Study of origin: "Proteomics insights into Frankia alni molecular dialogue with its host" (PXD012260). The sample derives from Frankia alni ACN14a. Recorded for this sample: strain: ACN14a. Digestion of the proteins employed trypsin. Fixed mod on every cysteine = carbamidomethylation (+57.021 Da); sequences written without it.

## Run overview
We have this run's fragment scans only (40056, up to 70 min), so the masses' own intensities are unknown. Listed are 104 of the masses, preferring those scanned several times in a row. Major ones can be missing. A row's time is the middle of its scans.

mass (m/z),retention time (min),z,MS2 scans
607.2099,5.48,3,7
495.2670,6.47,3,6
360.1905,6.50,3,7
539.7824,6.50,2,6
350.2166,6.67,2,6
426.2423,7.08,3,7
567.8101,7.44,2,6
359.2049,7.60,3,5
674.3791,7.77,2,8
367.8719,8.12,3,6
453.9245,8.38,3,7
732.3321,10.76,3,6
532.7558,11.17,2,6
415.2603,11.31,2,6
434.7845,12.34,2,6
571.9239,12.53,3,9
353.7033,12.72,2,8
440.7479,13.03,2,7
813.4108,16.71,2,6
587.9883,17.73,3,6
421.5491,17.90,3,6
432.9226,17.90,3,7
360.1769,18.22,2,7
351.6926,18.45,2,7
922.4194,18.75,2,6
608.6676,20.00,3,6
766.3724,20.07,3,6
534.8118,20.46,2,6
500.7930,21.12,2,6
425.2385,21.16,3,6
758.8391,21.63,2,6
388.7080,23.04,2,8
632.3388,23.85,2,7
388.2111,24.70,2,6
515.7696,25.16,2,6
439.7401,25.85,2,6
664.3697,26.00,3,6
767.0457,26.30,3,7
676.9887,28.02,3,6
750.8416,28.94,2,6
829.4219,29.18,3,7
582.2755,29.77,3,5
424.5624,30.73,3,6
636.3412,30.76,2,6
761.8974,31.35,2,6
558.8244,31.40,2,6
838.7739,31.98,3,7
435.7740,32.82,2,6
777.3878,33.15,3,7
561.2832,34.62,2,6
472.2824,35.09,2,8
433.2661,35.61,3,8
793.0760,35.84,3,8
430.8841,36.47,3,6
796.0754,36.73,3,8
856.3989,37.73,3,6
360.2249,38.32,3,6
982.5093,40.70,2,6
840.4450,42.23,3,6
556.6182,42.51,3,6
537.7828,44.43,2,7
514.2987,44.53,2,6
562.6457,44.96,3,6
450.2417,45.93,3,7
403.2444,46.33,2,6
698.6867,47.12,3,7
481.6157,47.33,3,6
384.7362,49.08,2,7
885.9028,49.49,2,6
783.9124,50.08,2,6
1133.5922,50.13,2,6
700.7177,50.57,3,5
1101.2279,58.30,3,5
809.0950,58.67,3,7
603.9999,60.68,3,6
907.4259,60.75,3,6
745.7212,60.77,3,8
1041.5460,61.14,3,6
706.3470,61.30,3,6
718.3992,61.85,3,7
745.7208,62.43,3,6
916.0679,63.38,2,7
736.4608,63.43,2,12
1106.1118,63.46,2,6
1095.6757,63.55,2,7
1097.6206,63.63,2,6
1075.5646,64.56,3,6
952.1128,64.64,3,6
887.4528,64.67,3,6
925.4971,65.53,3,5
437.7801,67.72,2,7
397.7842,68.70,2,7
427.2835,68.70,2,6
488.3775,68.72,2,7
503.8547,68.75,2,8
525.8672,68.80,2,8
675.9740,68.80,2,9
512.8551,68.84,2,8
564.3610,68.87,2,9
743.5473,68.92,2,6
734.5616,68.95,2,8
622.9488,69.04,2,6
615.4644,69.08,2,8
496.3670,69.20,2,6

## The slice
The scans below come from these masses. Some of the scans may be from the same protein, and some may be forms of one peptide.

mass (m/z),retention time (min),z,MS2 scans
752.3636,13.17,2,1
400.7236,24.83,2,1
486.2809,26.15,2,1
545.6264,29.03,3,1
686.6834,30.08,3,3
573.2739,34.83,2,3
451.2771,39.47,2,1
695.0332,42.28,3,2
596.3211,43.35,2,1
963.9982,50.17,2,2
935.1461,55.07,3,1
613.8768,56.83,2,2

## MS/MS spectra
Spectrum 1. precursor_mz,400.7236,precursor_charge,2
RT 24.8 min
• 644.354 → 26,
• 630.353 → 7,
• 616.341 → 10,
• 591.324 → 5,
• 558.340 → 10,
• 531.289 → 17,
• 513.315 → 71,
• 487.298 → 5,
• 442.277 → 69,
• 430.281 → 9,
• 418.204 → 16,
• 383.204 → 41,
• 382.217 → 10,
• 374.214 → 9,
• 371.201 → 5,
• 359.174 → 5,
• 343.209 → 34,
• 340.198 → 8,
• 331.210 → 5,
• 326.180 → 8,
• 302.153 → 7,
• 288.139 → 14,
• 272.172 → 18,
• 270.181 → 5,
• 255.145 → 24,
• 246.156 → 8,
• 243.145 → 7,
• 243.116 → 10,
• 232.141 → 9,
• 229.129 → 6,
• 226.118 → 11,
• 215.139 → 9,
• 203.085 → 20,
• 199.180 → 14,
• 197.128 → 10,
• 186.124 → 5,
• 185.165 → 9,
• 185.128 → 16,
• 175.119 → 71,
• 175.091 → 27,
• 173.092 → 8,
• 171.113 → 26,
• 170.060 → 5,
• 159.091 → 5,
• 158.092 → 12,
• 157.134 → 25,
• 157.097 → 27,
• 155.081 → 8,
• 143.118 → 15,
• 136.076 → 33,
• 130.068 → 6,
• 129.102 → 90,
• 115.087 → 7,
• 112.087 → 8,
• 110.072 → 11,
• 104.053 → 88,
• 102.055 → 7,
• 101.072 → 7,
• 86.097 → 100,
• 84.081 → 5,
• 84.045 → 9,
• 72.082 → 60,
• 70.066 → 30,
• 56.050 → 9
Top hit: GVMAVAPR
Match confidence: fairly high, 90%
Peak labels: a2+ 129.102, imm(M) 104.053, y5+ 513.315, y1+ 175.119, y4+ 442.277, imm(V) 72.082, y3+ 343.209, imm(P) 70.066, int MA-CO 175.091, b2+ 157.097, y6+ 644.354, y2-NH3+ 255.145, int MA 203.085, y2+ 272.172, b3+ 288.139, y1-NH3+ 158.092, y3-NH3+ 326.180, imm(R-NH3) 112.087, int VMA 302.153, b4+ 359.174
Looks chimeric with: VAVLGEGR, charge 2, m/z 400.74; its peaks: b2+ 171.113, y2+ 232.141, b3+ 270.181, y4+ 418.204, y5+ 531.289, y6+ 630.353

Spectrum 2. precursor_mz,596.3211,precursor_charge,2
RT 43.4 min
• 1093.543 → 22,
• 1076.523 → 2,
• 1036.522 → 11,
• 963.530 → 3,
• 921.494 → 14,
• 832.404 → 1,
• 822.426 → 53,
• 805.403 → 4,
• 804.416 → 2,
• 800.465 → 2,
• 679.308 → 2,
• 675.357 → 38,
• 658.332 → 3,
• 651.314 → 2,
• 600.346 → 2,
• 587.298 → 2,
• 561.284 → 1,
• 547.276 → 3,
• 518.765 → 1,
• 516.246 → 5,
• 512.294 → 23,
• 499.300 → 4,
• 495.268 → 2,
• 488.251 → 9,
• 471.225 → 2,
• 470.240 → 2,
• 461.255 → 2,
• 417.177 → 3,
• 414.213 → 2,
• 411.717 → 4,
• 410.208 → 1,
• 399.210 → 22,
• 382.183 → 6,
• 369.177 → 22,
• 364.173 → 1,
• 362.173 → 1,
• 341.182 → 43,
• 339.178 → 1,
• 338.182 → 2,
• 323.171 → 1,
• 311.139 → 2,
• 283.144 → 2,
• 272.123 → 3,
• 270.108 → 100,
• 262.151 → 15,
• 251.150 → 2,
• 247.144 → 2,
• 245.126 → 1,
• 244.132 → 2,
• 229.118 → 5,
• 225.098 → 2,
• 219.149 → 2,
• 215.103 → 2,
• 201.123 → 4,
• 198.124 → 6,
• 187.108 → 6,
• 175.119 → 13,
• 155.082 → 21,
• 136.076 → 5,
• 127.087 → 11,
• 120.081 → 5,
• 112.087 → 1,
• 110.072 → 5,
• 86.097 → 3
Top hit: VEYSLTPLGGR
Match confidence: fairly high, 90%
Peak labels: y1+ 175.119, b2+ 229.118, imm(Y) 136.076, a2+ 201.123, y5+ 499.300, imm(L/I) 86.097, y9+ 963.530, y8+ 800.465, y6+ 600.346, imm(R-NH3) 112.087

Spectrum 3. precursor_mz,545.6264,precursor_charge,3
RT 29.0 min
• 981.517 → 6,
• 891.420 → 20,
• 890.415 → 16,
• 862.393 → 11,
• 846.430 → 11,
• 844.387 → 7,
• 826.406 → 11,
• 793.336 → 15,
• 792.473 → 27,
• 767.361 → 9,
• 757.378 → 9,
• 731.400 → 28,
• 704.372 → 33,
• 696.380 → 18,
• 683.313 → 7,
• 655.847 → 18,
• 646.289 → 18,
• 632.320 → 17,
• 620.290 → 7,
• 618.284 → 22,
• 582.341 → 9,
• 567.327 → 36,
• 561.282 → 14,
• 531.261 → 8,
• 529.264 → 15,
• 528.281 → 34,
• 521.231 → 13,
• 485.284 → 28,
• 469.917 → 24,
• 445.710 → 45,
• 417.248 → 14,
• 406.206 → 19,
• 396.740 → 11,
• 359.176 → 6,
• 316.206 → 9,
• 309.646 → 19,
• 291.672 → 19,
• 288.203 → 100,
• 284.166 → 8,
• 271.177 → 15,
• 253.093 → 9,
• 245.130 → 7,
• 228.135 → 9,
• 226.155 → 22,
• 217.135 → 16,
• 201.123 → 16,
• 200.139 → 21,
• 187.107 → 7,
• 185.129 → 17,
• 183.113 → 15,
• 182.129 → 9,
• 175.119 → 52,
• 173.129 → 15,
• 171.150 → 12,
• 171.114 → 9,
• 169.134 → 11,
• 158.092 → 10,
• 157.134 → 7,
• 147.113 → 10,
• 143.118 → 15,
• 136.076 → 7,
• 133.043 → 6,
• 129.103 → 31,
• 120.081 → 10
Top hit: GGLPGGSKDGLGGPPGGRV
Match confidence: fairly high, 90%
Peak labels: y16++ 704.372, y5+ 485.284, y16+++ 469.917, a3+ 200.139, y6++ 291.672, y8+ 696.380, y15++ 655.847, b10+ 826.406, y6+ 582.341, b3+ 228.135, y11+ 981.517

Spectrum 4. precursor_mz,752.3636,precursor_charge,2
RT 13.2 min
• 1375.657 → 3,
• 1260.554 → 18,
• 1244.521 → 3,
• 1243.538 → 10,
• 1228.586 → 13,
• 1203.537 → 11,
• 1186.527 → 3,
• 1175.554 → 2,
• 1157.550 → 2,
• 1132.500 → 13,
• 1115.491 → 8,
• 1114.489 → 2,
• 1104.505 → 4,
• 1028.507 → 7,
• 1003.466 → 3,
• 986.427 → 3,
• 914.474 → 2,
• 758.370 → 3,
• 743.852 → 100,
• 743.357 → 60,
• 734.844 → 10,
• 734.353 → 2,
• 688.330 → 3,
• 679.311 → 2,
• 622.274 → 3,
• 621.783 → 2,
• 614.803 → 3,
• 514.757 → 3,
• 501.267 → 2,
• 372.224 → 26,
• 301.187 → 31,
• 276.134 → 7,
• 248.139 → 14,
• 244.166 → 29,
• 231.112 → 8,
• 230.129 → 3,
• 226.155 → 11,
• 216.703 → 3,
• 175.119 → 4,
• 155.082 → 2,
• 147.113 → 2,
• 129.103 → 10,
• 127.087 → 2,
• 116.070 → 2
Top hit: QFAENREQEAGPK
Match confidence: high, 99%
Peak labels: p-NH3++ 743.852, p-H2O++ 743.357, y3+ 301.187, y2+ 244.166, y4+ 372.224, b11+ 1260.554, a2+ 248.139, b9+ 1132.500, y11+ 1228.586, b10+ 1203.537, y2-H2O+ 226.155, b11-NH3+ 1243.538, y1-H2O+ 129.103, b9-NH3+ 1115.491, b2+ 276.134, y9+ 1028.507, a9+ 1104.505, y12++ 688.330, y9++ 514.757, b10-NH3+ 1186.527, y7+ 758.370, b11-NH3++ 622.274, b8-NH3+ 986.427, y11++ 614.803, b8+ 1003.466, y12+ 1375.657, y8+ 914.474, y1+ 147.113, y10+ 1157.550, y5+ 501.267, b12++ 679.311, b11-H2O++ 621.783, int GP 155.082, b9-H2O+ 1114.489, int GP-CO 127.087

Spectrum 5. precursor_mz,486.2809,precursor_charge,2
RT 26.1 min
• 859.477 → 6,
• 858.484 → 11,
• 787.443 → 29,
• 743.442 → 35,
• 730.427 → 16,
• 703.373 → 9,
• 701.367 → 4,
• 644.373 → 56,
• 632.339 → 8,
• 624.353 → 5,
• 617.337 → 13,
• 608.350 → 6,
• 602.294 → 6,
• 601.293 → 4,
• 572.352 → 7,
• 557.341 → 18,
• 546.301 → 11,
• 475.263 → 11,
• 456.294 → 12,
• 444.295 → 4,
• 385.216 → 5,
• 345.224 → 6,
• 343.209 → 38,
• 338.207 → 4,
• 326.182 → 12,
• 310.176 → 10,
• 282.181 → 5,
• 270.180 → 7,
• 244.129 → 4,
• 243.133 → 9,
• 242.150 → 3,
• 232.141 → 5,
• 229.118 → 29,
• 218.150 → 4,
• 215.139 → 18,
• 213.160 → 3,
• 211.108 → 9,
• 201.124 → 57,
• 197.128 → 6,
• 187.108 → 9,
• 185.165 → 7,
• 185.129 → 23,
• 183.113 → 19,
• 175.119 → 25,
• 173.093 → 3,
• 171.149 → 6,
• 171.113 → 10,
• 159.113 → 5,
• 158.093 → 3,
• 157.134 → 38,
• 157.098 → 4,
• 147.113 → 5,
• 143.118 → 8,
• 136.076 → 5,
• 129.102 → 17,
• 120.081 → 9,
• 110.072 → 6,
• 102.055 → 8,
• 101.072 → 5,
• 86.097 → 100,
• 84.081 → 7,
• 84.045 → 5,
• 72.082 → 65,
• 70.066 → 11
Top hit: EVVSTIPAR
Match confidence: high, 99%
Peak labels: imm(L/I) 86.097, imm(V) 72.082, a2+ 201.124, y6+ 644.373, y3+ 343.209, y7+ 743.442, b2+ 229.118, y1+ 175.119, y5+ 557.341, int TI 215.139, y4+ 456.294, y3-NH3+ 326.182, imm(P) 70.066, b3-H2O+ 310.176, int VS 187.108, b2-H2O+ 211.108, a1+ 102.055, int TI-H2O 197.128, int VS-CO 159.113, imm(E-H2O) 84.045, int IPA 282.181, y1-NH3+ 158.093
Looks chimeric with: LAGGTQVLRG, charge 2, m/z 486.29; its peaks: b2+ 185.129, y2+ 232.141, b3+ 242.150, y3+ 345.224, y4+ 444.295, y5+ 572.352, y7+ 730.427, y8+ 787.443, y9+ 858.484

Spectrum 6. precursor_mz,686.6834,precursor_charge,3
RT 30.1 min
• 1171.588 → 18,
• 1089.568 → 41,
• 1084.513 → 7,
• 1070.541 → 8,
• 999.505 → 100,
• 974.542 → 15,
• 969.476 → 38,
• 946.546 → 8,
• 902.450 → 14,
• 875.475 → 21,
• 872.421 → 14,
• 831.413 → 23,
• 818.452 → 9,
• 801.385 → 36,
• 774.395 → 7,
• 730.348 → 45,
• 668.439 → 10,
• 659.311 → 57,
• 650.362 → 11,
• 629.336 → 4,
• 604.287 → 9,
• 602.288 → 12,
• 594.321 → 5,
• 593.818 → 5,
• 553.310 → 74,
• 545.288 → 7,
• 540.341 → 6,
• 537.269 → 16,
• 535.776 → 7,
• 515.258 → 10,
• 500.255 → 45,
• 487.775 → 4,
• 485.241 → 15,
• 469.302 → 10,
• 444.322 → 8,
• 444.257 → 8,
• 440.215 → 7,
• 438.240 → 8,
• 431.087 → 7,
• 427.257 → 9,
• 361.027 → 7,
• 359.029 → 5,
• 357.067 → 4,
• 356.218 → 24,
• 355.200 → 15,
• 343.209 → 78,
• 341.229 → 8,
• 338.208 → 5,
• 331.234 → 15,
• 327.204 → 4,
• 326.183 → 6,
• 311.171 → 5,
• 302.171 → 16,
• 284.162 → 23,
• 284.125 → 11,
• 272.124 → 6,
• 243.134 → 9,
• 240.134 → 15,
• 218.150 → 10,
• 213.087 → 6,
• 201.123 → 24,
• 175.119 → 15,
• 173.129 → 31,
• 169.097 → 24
Top hit: IARPDPPAGVDPAAAGSGDPAR
Match confidence: high, 99%
Peak labels: y3+ 343.209, b5+ 553.310, y7+ 659.311, y8+ 730.348, b11+ 1089.568, y11+ 969.476, y9+ 801.385, int PA 169.097, b9+ 875.475, int PPAGVD 537.269, int PAA 240.134, b10+ 974.542, y1+ 175.119, y11++ 485.241, y10+ 872.421, y6+ 602.288, b6+ 650.362, int DPA 284.125, y5+ 515.258, b8+ 818.452, b3+ 341.229, b9++ 438.240, a10+ 946.546, b11++ 545.288, int PAGVD 440.215, y3-NH3+ 326.183, int GVD 272.124, int PD 213.087, b12++ isotope 594.321, int PAAA 311.171, b12++ 593.818, b10++ 487.775, b13++ 629.336

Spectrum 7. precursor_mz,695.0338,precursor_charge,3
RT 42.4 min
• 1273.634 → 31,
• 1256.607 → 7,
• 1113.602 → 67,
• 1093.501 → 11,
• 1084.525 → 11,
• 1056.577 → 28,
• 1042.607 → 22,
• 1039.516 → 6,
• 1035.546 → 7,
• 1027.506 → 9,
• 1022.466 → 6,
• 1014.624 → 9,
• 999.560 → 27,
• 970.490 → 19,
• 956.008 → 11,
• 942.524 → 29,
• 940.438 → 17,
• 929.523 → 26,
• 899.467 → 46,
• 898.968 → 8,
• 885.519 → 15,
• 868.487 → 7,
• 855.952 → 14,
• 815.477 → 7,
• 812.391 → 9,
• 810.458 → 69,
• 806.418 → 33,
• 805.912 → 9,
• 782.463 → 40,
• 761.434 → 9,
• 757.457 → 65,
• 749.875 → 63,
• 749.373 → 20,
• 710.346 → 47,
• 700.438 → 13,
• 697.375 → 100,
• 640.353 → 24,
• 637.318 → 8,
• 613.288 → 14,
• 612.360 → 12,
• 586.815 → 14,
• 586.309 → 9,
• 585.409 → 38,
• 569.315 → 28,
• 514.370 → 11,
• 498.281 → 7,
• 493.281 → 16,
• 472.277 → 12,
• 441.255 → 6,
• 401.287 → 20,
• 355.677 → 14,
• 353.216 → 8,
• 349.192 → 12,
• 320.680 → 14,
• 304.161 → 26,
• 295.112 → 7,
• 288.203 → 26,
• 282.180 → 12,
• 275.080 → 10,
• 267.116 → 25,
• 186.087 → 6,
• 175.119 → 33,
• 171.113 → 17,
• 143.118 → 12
Top hit: RGGGIGAAGLCGGGGQGDALILR
Match confidence: high, 99%
Peak labels: b9+ 697.375, b10+ 810.458, y12+ 1113.602, y7+ 757.457, a10+ 782.463, y5+ 585.409, y1+ 175.119, y13+ 1273.634, y11+ 1056.577, b7+ 569.315, y10+ 999.560, y2+ 288.203, b8+ 640.353, y16-NH3++ 749.373, y3+ 401.287, b11+ 970.490, int GI 171.113, y8+ 885.519, b8++ 320.680, y6+ 700.438, int GI-CO 143.118, a8+ 612.360, b9++ 349.192, y4+ 514.370, b13+ 1084.525, int CGG 275.080, b12+ 1027.506, y13++ 637.318, y13-NH3+ 1256.607, y8-NH3+ 868.487, b6+ 498.281, int GQ 186.087, b5+ 441.255

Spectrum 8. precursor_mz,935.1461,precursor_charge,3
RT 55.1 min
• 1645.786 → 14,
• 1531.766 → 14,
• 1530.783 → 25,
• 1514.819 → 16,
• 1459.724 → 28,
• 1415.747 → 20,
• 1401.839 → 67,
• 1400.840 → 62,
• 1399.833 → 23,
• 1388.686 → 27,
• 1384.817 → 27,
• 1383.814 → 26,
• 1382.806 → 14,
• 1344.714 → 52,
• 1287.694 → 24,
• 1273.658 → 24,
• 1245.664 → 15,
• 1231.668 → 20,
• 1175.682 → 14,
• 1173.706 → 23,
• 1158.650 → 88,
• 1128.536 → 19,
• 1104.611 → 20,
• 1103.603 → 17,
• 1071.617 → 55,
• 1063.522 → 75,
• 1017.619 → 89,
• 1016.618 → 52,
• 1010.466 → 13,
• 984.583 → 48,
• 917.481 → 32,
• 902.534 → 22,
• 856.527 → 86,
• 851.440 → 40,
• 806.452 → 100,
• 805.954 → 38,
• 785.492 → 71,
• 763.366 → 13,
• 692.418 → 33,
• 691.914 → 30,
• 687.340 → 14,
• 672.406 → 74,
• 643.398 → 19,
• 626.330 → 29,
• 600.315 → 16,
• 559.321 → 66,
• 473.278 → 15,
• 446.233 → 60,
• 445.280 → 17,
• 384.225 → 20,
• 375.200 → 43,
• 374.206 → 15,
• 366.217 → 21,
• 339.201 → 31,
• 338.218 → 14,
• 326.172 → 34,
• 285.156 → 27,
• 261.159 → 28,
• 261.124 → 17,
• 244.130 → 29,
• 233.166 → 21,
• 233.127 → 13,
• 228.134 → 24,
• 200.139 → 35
Top hit: FLVEHPGAPDPLDAGESSQALLLAAER
Match confidence: high, 99%
Peak labels: y11+ 1158.650, y8+ 856.527, b10+ 1063.522, y6+ 672.406, y7+ 785.492, y5+ 559.321, y4+ 446.233, y10+ 1071.617, y13+ 1344.714, y9+ 984.583, y3+ 375.200, b8+ 851.440, int DPL 326.172, b5+ 626.330, b14+ 1459.724, b2+ 261.159, b13+ 1388.686, y15+ 1530.783, b12+ 1273.658, y12+ 1287.694, a2+ 233.166, y14+ 1415.747, a12+ 1245.664, b16+ 1645.786

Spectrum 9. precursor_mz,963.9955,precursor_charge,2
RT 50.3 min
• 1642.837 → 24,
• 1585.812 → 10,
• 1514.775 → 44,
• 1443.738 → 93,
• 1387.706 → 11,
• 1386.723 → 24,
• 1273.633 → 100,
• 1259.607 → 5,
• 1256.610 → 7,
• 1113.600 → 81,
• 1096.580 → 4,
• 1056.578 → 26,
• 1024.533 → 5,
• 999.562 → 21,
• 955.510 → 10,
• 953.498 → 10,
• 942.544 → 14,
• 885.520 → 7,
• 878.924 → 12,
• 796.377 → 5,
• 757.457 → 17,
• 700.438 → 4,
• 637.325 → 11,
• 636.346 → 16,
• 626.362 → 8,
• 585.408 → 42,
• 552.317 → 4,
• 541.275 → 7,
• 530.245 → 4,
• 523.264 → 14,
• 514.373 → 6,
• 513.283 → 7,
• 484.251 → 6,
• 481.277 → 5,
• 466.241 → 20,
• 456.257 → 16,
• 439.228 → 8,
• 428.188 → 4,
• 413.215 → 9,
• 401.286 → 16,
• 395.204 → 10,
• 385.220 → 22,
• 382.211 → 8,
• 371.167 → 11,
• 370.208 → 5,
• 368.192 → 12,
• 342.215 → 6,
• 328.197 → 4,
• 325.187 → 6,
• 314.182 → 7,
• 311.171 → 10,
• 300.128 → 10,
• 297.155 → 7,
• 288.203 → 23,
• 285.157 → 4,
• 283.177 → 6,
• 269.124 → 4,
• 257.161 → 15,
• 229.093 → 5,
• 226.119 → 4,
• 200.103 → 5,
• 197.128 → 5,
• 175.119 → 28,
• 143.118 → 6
Relative to scan 7, this peptide measures about 156.10 Da lighter. Recurring here: scan 7's y6+, y7+, y8+, y10+, y11+, y12+, y13+ and y13++. Moved by the same mass: scan 7's b5+ to 285.157 (b4+ here), b7+ to 413.215 (b6+ here), b8+ to 484.251 (b7+ here), b9+ to 541.275 (b8+ here).
Top hit: GGGIGAAGLCGGGGQGDALILR
Match confidence: high, 99%
Peak labels: y13+ 1273.633, y15+ 1443.738, y12+ 1113.600, y16+ 1514.775, y5+ 585.408, y1+ 175.119, y11+ 1056.578, y18+ 1642.837, y14+ 1386.723, y2+ 288.203, a6+ 385.220, y10+ 999.562, b7-H2O+ 466.241, y7+ 757.457, b9-H2O+ 636.346, a7+ 456.257, y3+ 401.286, a4+ 257.161, b8-H2O+ 523.264, y9+ 942.544, y13++ 637.325, int GGGQ 300.128, b6-H2O+ 395.204, y17+ 1585.812, b6+ 413.215, y13-NH3+ 1256.610, b8+ 541.275, y8+ 885.520, b7+ 484.251, y4+ 514.373, int GAA 200.103, int GGGG 229.093, b10-H2O+ 796.377, y6+ 700.438, y12-NH3+ 1096.580, b4+ 285.157

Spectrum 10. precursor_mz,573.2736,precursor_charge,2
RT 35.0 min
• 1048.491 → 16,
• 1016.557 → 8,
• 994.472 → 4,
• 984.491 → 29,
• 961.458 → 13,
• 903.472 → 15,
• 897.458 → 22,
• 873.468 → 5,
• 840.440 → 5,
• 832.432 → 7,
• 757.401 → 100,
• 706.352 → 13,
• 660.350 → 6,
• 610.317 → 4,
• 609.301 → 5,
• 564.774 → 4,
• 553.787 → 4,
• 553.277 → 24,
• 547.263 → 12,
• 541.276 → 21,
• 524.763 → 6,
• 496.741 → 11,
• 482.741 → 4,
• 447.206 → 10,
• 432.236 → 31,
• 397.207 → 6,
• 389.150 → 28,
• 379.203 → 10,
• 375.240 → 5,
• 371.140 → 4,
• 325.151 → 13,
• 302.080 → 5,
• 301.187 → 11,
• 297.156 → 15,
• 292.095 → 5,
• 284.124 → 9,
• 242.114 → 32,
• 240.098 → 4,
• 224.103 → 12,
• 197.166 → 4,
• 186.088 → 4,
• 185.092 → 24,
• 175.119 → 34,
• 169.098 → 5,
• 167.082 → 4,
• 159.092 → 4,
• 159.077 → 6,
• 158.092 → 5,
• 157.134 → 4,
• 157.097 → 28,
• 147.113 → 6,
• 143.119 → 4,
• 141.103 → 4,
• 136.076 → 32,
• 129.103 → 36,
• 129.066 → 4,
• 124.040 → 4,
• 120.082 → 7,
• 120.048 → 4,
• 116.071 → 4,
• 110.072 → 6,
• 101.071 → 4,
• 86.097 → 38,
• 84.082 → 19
Top hit: none found

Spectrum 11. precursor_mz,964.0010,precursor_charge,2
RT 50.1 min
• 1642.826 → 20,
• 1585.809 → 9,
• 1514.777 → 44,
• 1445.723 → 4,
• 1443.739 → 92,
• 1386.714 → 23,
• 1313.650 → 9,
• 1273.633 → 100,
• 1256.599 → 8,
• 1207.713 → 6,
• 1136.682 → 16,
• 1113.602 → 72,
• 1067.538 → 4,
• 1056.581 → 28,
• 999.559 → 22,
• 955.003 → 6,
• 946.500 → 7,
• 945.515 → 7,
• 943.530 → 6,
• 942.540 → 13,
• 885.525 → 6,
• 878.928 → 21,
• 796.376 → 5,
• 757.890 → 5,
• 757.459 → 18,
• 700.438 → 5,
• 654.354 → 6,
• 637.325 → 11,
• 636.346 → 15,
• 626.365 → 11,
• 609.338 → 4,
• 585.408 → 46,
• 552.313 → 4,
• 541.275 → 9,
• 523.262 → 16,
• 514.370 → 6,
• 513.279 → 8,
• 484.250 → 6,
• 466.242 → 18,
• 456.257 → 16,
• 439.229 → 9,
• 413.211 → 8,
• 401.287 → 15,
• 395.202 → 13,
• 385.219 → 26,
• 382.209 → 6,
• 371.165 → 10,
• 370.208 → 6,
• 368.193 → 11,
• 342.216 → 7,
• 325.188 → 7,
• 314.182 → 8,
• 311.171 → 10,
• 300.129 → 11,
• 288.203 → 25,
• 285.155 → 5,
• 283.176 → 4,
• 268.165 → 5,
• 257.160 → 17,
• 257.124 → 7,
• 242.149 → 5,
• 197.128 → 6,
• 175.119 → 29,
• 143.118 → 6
The same precursor as scan 9 and at about the same time. The peaks in common include that scan's y12+, y13+, y13++, y14+, y15+, y16+, y17+ and y18+.
Top hit: GGGIGAAGLCGGGGQGDALILR
Match confidence: fairly high, 90%
Peak labels: y13+ 1273.633, y15+ 1443.739, y12+ 1113.602, y5+ 585.408, y16+ 1514.777, y1+ 175.119, y11+ 1056.581, a6+ 385.219, y2+ 288.203, y14+ 1386.714, y10+ 999.559, y18+ 1642.826, y7+ 757.459, b7-H2O+ 466.242, a4+ 257.160, a7+ 456.257, b8-H2O+ 523.262, b9-H2O+ 636.346, y3+ 401.287, y9+ 942.540, b6-H2O+ 395.202, y13++ 637.325, int GGGQ 300.129, a9+ 626.365, y17+ 1585.809, b8+ 541.275, y13-NH3+ 1256.599, a8+ 513.279, b6+ 413.211, int GAAG 257.124, y8+ 885.525, y4+ 514.370, b7+ 484.250, b9+ 654.354, int IGA 242.149, b10-H2O+ 796.376, y16++ 757.890, b4+ 285.155, y6+ 700.438

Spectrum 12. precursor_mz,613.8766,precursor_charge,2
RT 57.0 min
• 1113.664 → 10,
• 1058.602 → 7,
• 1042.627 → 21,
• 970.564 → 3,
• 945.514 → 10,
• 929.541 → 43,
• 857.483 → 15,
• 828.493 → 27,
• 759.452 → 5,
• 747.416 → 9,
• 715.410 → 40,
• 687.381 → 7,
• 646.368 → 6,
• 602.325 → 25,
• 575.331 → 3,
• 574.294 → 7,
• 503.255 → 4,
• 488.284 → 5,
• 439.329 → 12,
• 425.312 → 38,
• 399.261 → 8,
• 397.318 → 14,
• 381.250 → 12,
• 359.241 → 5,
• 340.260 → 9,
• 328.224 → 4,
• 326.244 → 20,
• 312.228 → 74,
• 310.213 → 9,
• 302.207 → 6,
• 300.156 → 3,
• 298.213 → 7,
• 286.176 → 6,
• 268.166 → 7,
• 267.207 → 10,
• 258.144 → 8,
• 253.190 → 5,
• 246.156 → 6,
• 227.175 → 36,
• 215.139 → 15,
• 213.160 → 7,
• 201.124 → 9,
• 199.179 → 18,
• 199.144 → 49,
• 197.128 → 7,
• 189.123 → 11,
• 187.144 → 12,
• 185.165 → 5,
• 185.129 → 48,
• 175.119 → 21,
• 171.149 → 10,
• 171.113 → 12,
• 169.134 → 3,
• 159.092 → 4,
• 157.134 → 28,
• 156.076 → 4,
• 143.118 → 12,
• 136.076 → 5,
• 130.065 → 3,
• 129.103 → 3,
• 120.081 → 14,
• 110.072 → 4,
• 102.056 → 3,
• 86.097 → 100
Top hit: IALTLLNELAR
Match confidence: high, 99%
Peak labels: imm(L/I) 86.097, b2+ 185.129, y8+ 929.541, y6+ 715.410, int LL 227.175, a2+ 157.134, y7+ 828.493, y5+ 602.325, y9+ 1042.627, y1+ 175.119, int LL-CO 199.179, int LT 215.139, b4-H2O+ 381.250, int LT-CO 187.144, y10+ 1113.664, int LTL-H2O 310.213, b4+ 399.261, int LT-H2O 197.128, b3+ 298.213, int ALT-H2O 268.166, int ALT 286.176, y2+ 246.156, y4+ 488.284, y3+ 359.241, int LTL 328.224, imm(E) 102.056
Looks chimeric with: AVLGELATIWR, charge 2, m/z 614.86; its peaks: b2+ 171.113, y4+ 575.331, y5+ 646.368, y6+ 759.452, y8+ 945.514, y9+ 1058.602

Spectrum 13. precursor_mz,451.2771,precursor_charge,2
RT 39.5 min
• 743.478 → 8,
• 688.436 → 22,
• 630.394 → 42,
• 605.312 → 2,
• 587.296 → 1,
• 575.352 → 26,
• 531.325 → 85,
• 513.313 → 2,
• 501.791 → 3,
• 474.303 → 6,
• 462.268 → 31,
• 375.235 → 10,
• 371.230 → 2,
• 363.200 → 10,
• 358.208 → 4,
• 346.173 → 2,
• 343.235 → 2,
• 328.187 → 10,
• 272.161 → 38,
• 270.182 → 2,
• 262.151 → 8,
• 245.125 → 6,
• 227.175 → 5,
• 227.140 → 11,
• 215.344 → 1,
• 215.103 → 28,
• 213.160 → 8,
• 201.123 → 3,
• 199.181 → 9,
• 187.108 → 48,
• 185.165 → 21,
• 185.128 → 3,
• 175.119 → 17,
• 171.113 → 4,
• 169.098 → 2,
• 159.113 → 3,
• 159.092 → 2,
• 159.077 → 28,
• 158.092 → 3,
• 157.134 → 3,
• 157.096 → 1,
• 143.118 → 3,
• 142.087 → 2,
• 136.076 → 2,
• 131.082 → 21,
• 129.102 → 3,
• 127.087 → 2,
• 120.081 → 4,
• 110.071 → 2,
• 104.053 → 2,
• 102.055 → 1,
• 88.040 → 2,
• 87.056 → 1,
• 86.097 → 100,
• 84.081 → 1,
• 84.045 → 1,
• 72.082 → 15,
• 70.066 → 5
Top hit: SALVGVLSR
Match confidence: high, 99%
Peak labels: imm(L/I) 86.097, y5+ 531.325, y6+ 630.394, b3+ 272.161, b2+ 159.077, a2+ 131.082, int LV-CO 185.165, y1+ 175.119, imm(V) 72.082, y3+ 375.235, y7+ 743.478, int LV 213.160, y2+ 262.151, y2-NH3+ 245.125, y4+ 474.303, y3-NH3+ 358.208, y1-NH3+ 158.092, int AL-CO 157.134, int VG-CO 129.102, int AL 185.128, int LS 201.123, int LVG 270.182, a4+ 343.235, b4+ 371.230, y5-H2O+ 513.313, int VG 157.096
Looks chimeric with: DVLLVTSR, charge 2, m/z 451.77; its peaks: b2+ 215.103, b3+ 328.187, y3+ 363.200, y4+ 462.268, y5+ 575.352, y6+ 688.436

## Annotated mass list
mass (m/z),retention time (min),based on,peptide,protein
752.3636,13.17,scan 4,QFAENREQEAGPK,Pyridoxal phosphate homeostasis protein (Q0RNN5)
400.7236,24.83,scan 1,GVMAVAPR,Pyridoxal phosphate homeostasis protein (Q0RNN5)
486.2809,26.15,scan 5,EVVSTIPAR,Transcriptional regulatory protein (Q0RAX3)
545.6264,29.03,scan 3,GGLPGGSKDGLGGPPGGRV,Uncharacterized protein (Q0RDT4)
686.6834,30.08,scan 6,IARPDPPAGVDPAAAGSGDPAR,Pyridoxal phosphate homeostasis protein (Q0RNN5)
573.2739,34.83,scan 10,unknown,-
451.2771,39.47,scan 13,SALVGVLSR,Pyridoxal phosphate homeostasis protein (Q0RNN5)
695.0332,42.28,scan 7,RGGGIGAAGLCGGGGQGDALILR,atoB
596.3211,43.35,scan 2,VEYSLTPLGGR,Transcriptional regulatory protein (Q0RAX3)
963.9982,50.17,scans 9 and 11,GGGIGAAGLCGGGGQGDALILR,atoB
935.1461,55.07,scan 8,FLVEHPGAPDPLDAGESSQALLLAAER,Uncharacterized protein (Q0RDT4)
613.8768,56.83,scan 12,IALTLLNELAR,atoB

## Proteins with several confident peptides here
- Scans 1, 4, 6 and 13: 4 peptides of Pyridoxal phosphate homeostasis protein (FRAAL2202, Q0RNN5). These scans cover residues 8-29, 82-94, 166-174 and 235-242 of its 303 residues.
- Scans 2 and 5: 2 peptides of Transcriptional regulatory protein (FRAAL6794, Q0RAX3). These scans cover residues 98-117 of its 149 residues.
- Scans 3 and 8: 2 peptides of Uncharacterized protein (FRAAL5750, Q0RDT4). These scans cover residues 243-269 and 578-596 of its 596 residues.
- Scans 7, 9, 11 and 12: 3 peptides of Probable acetyl-CoA acetyltransferase (atoB, Q0RDD4). These scans cover residues 358-391 of its 395 residues.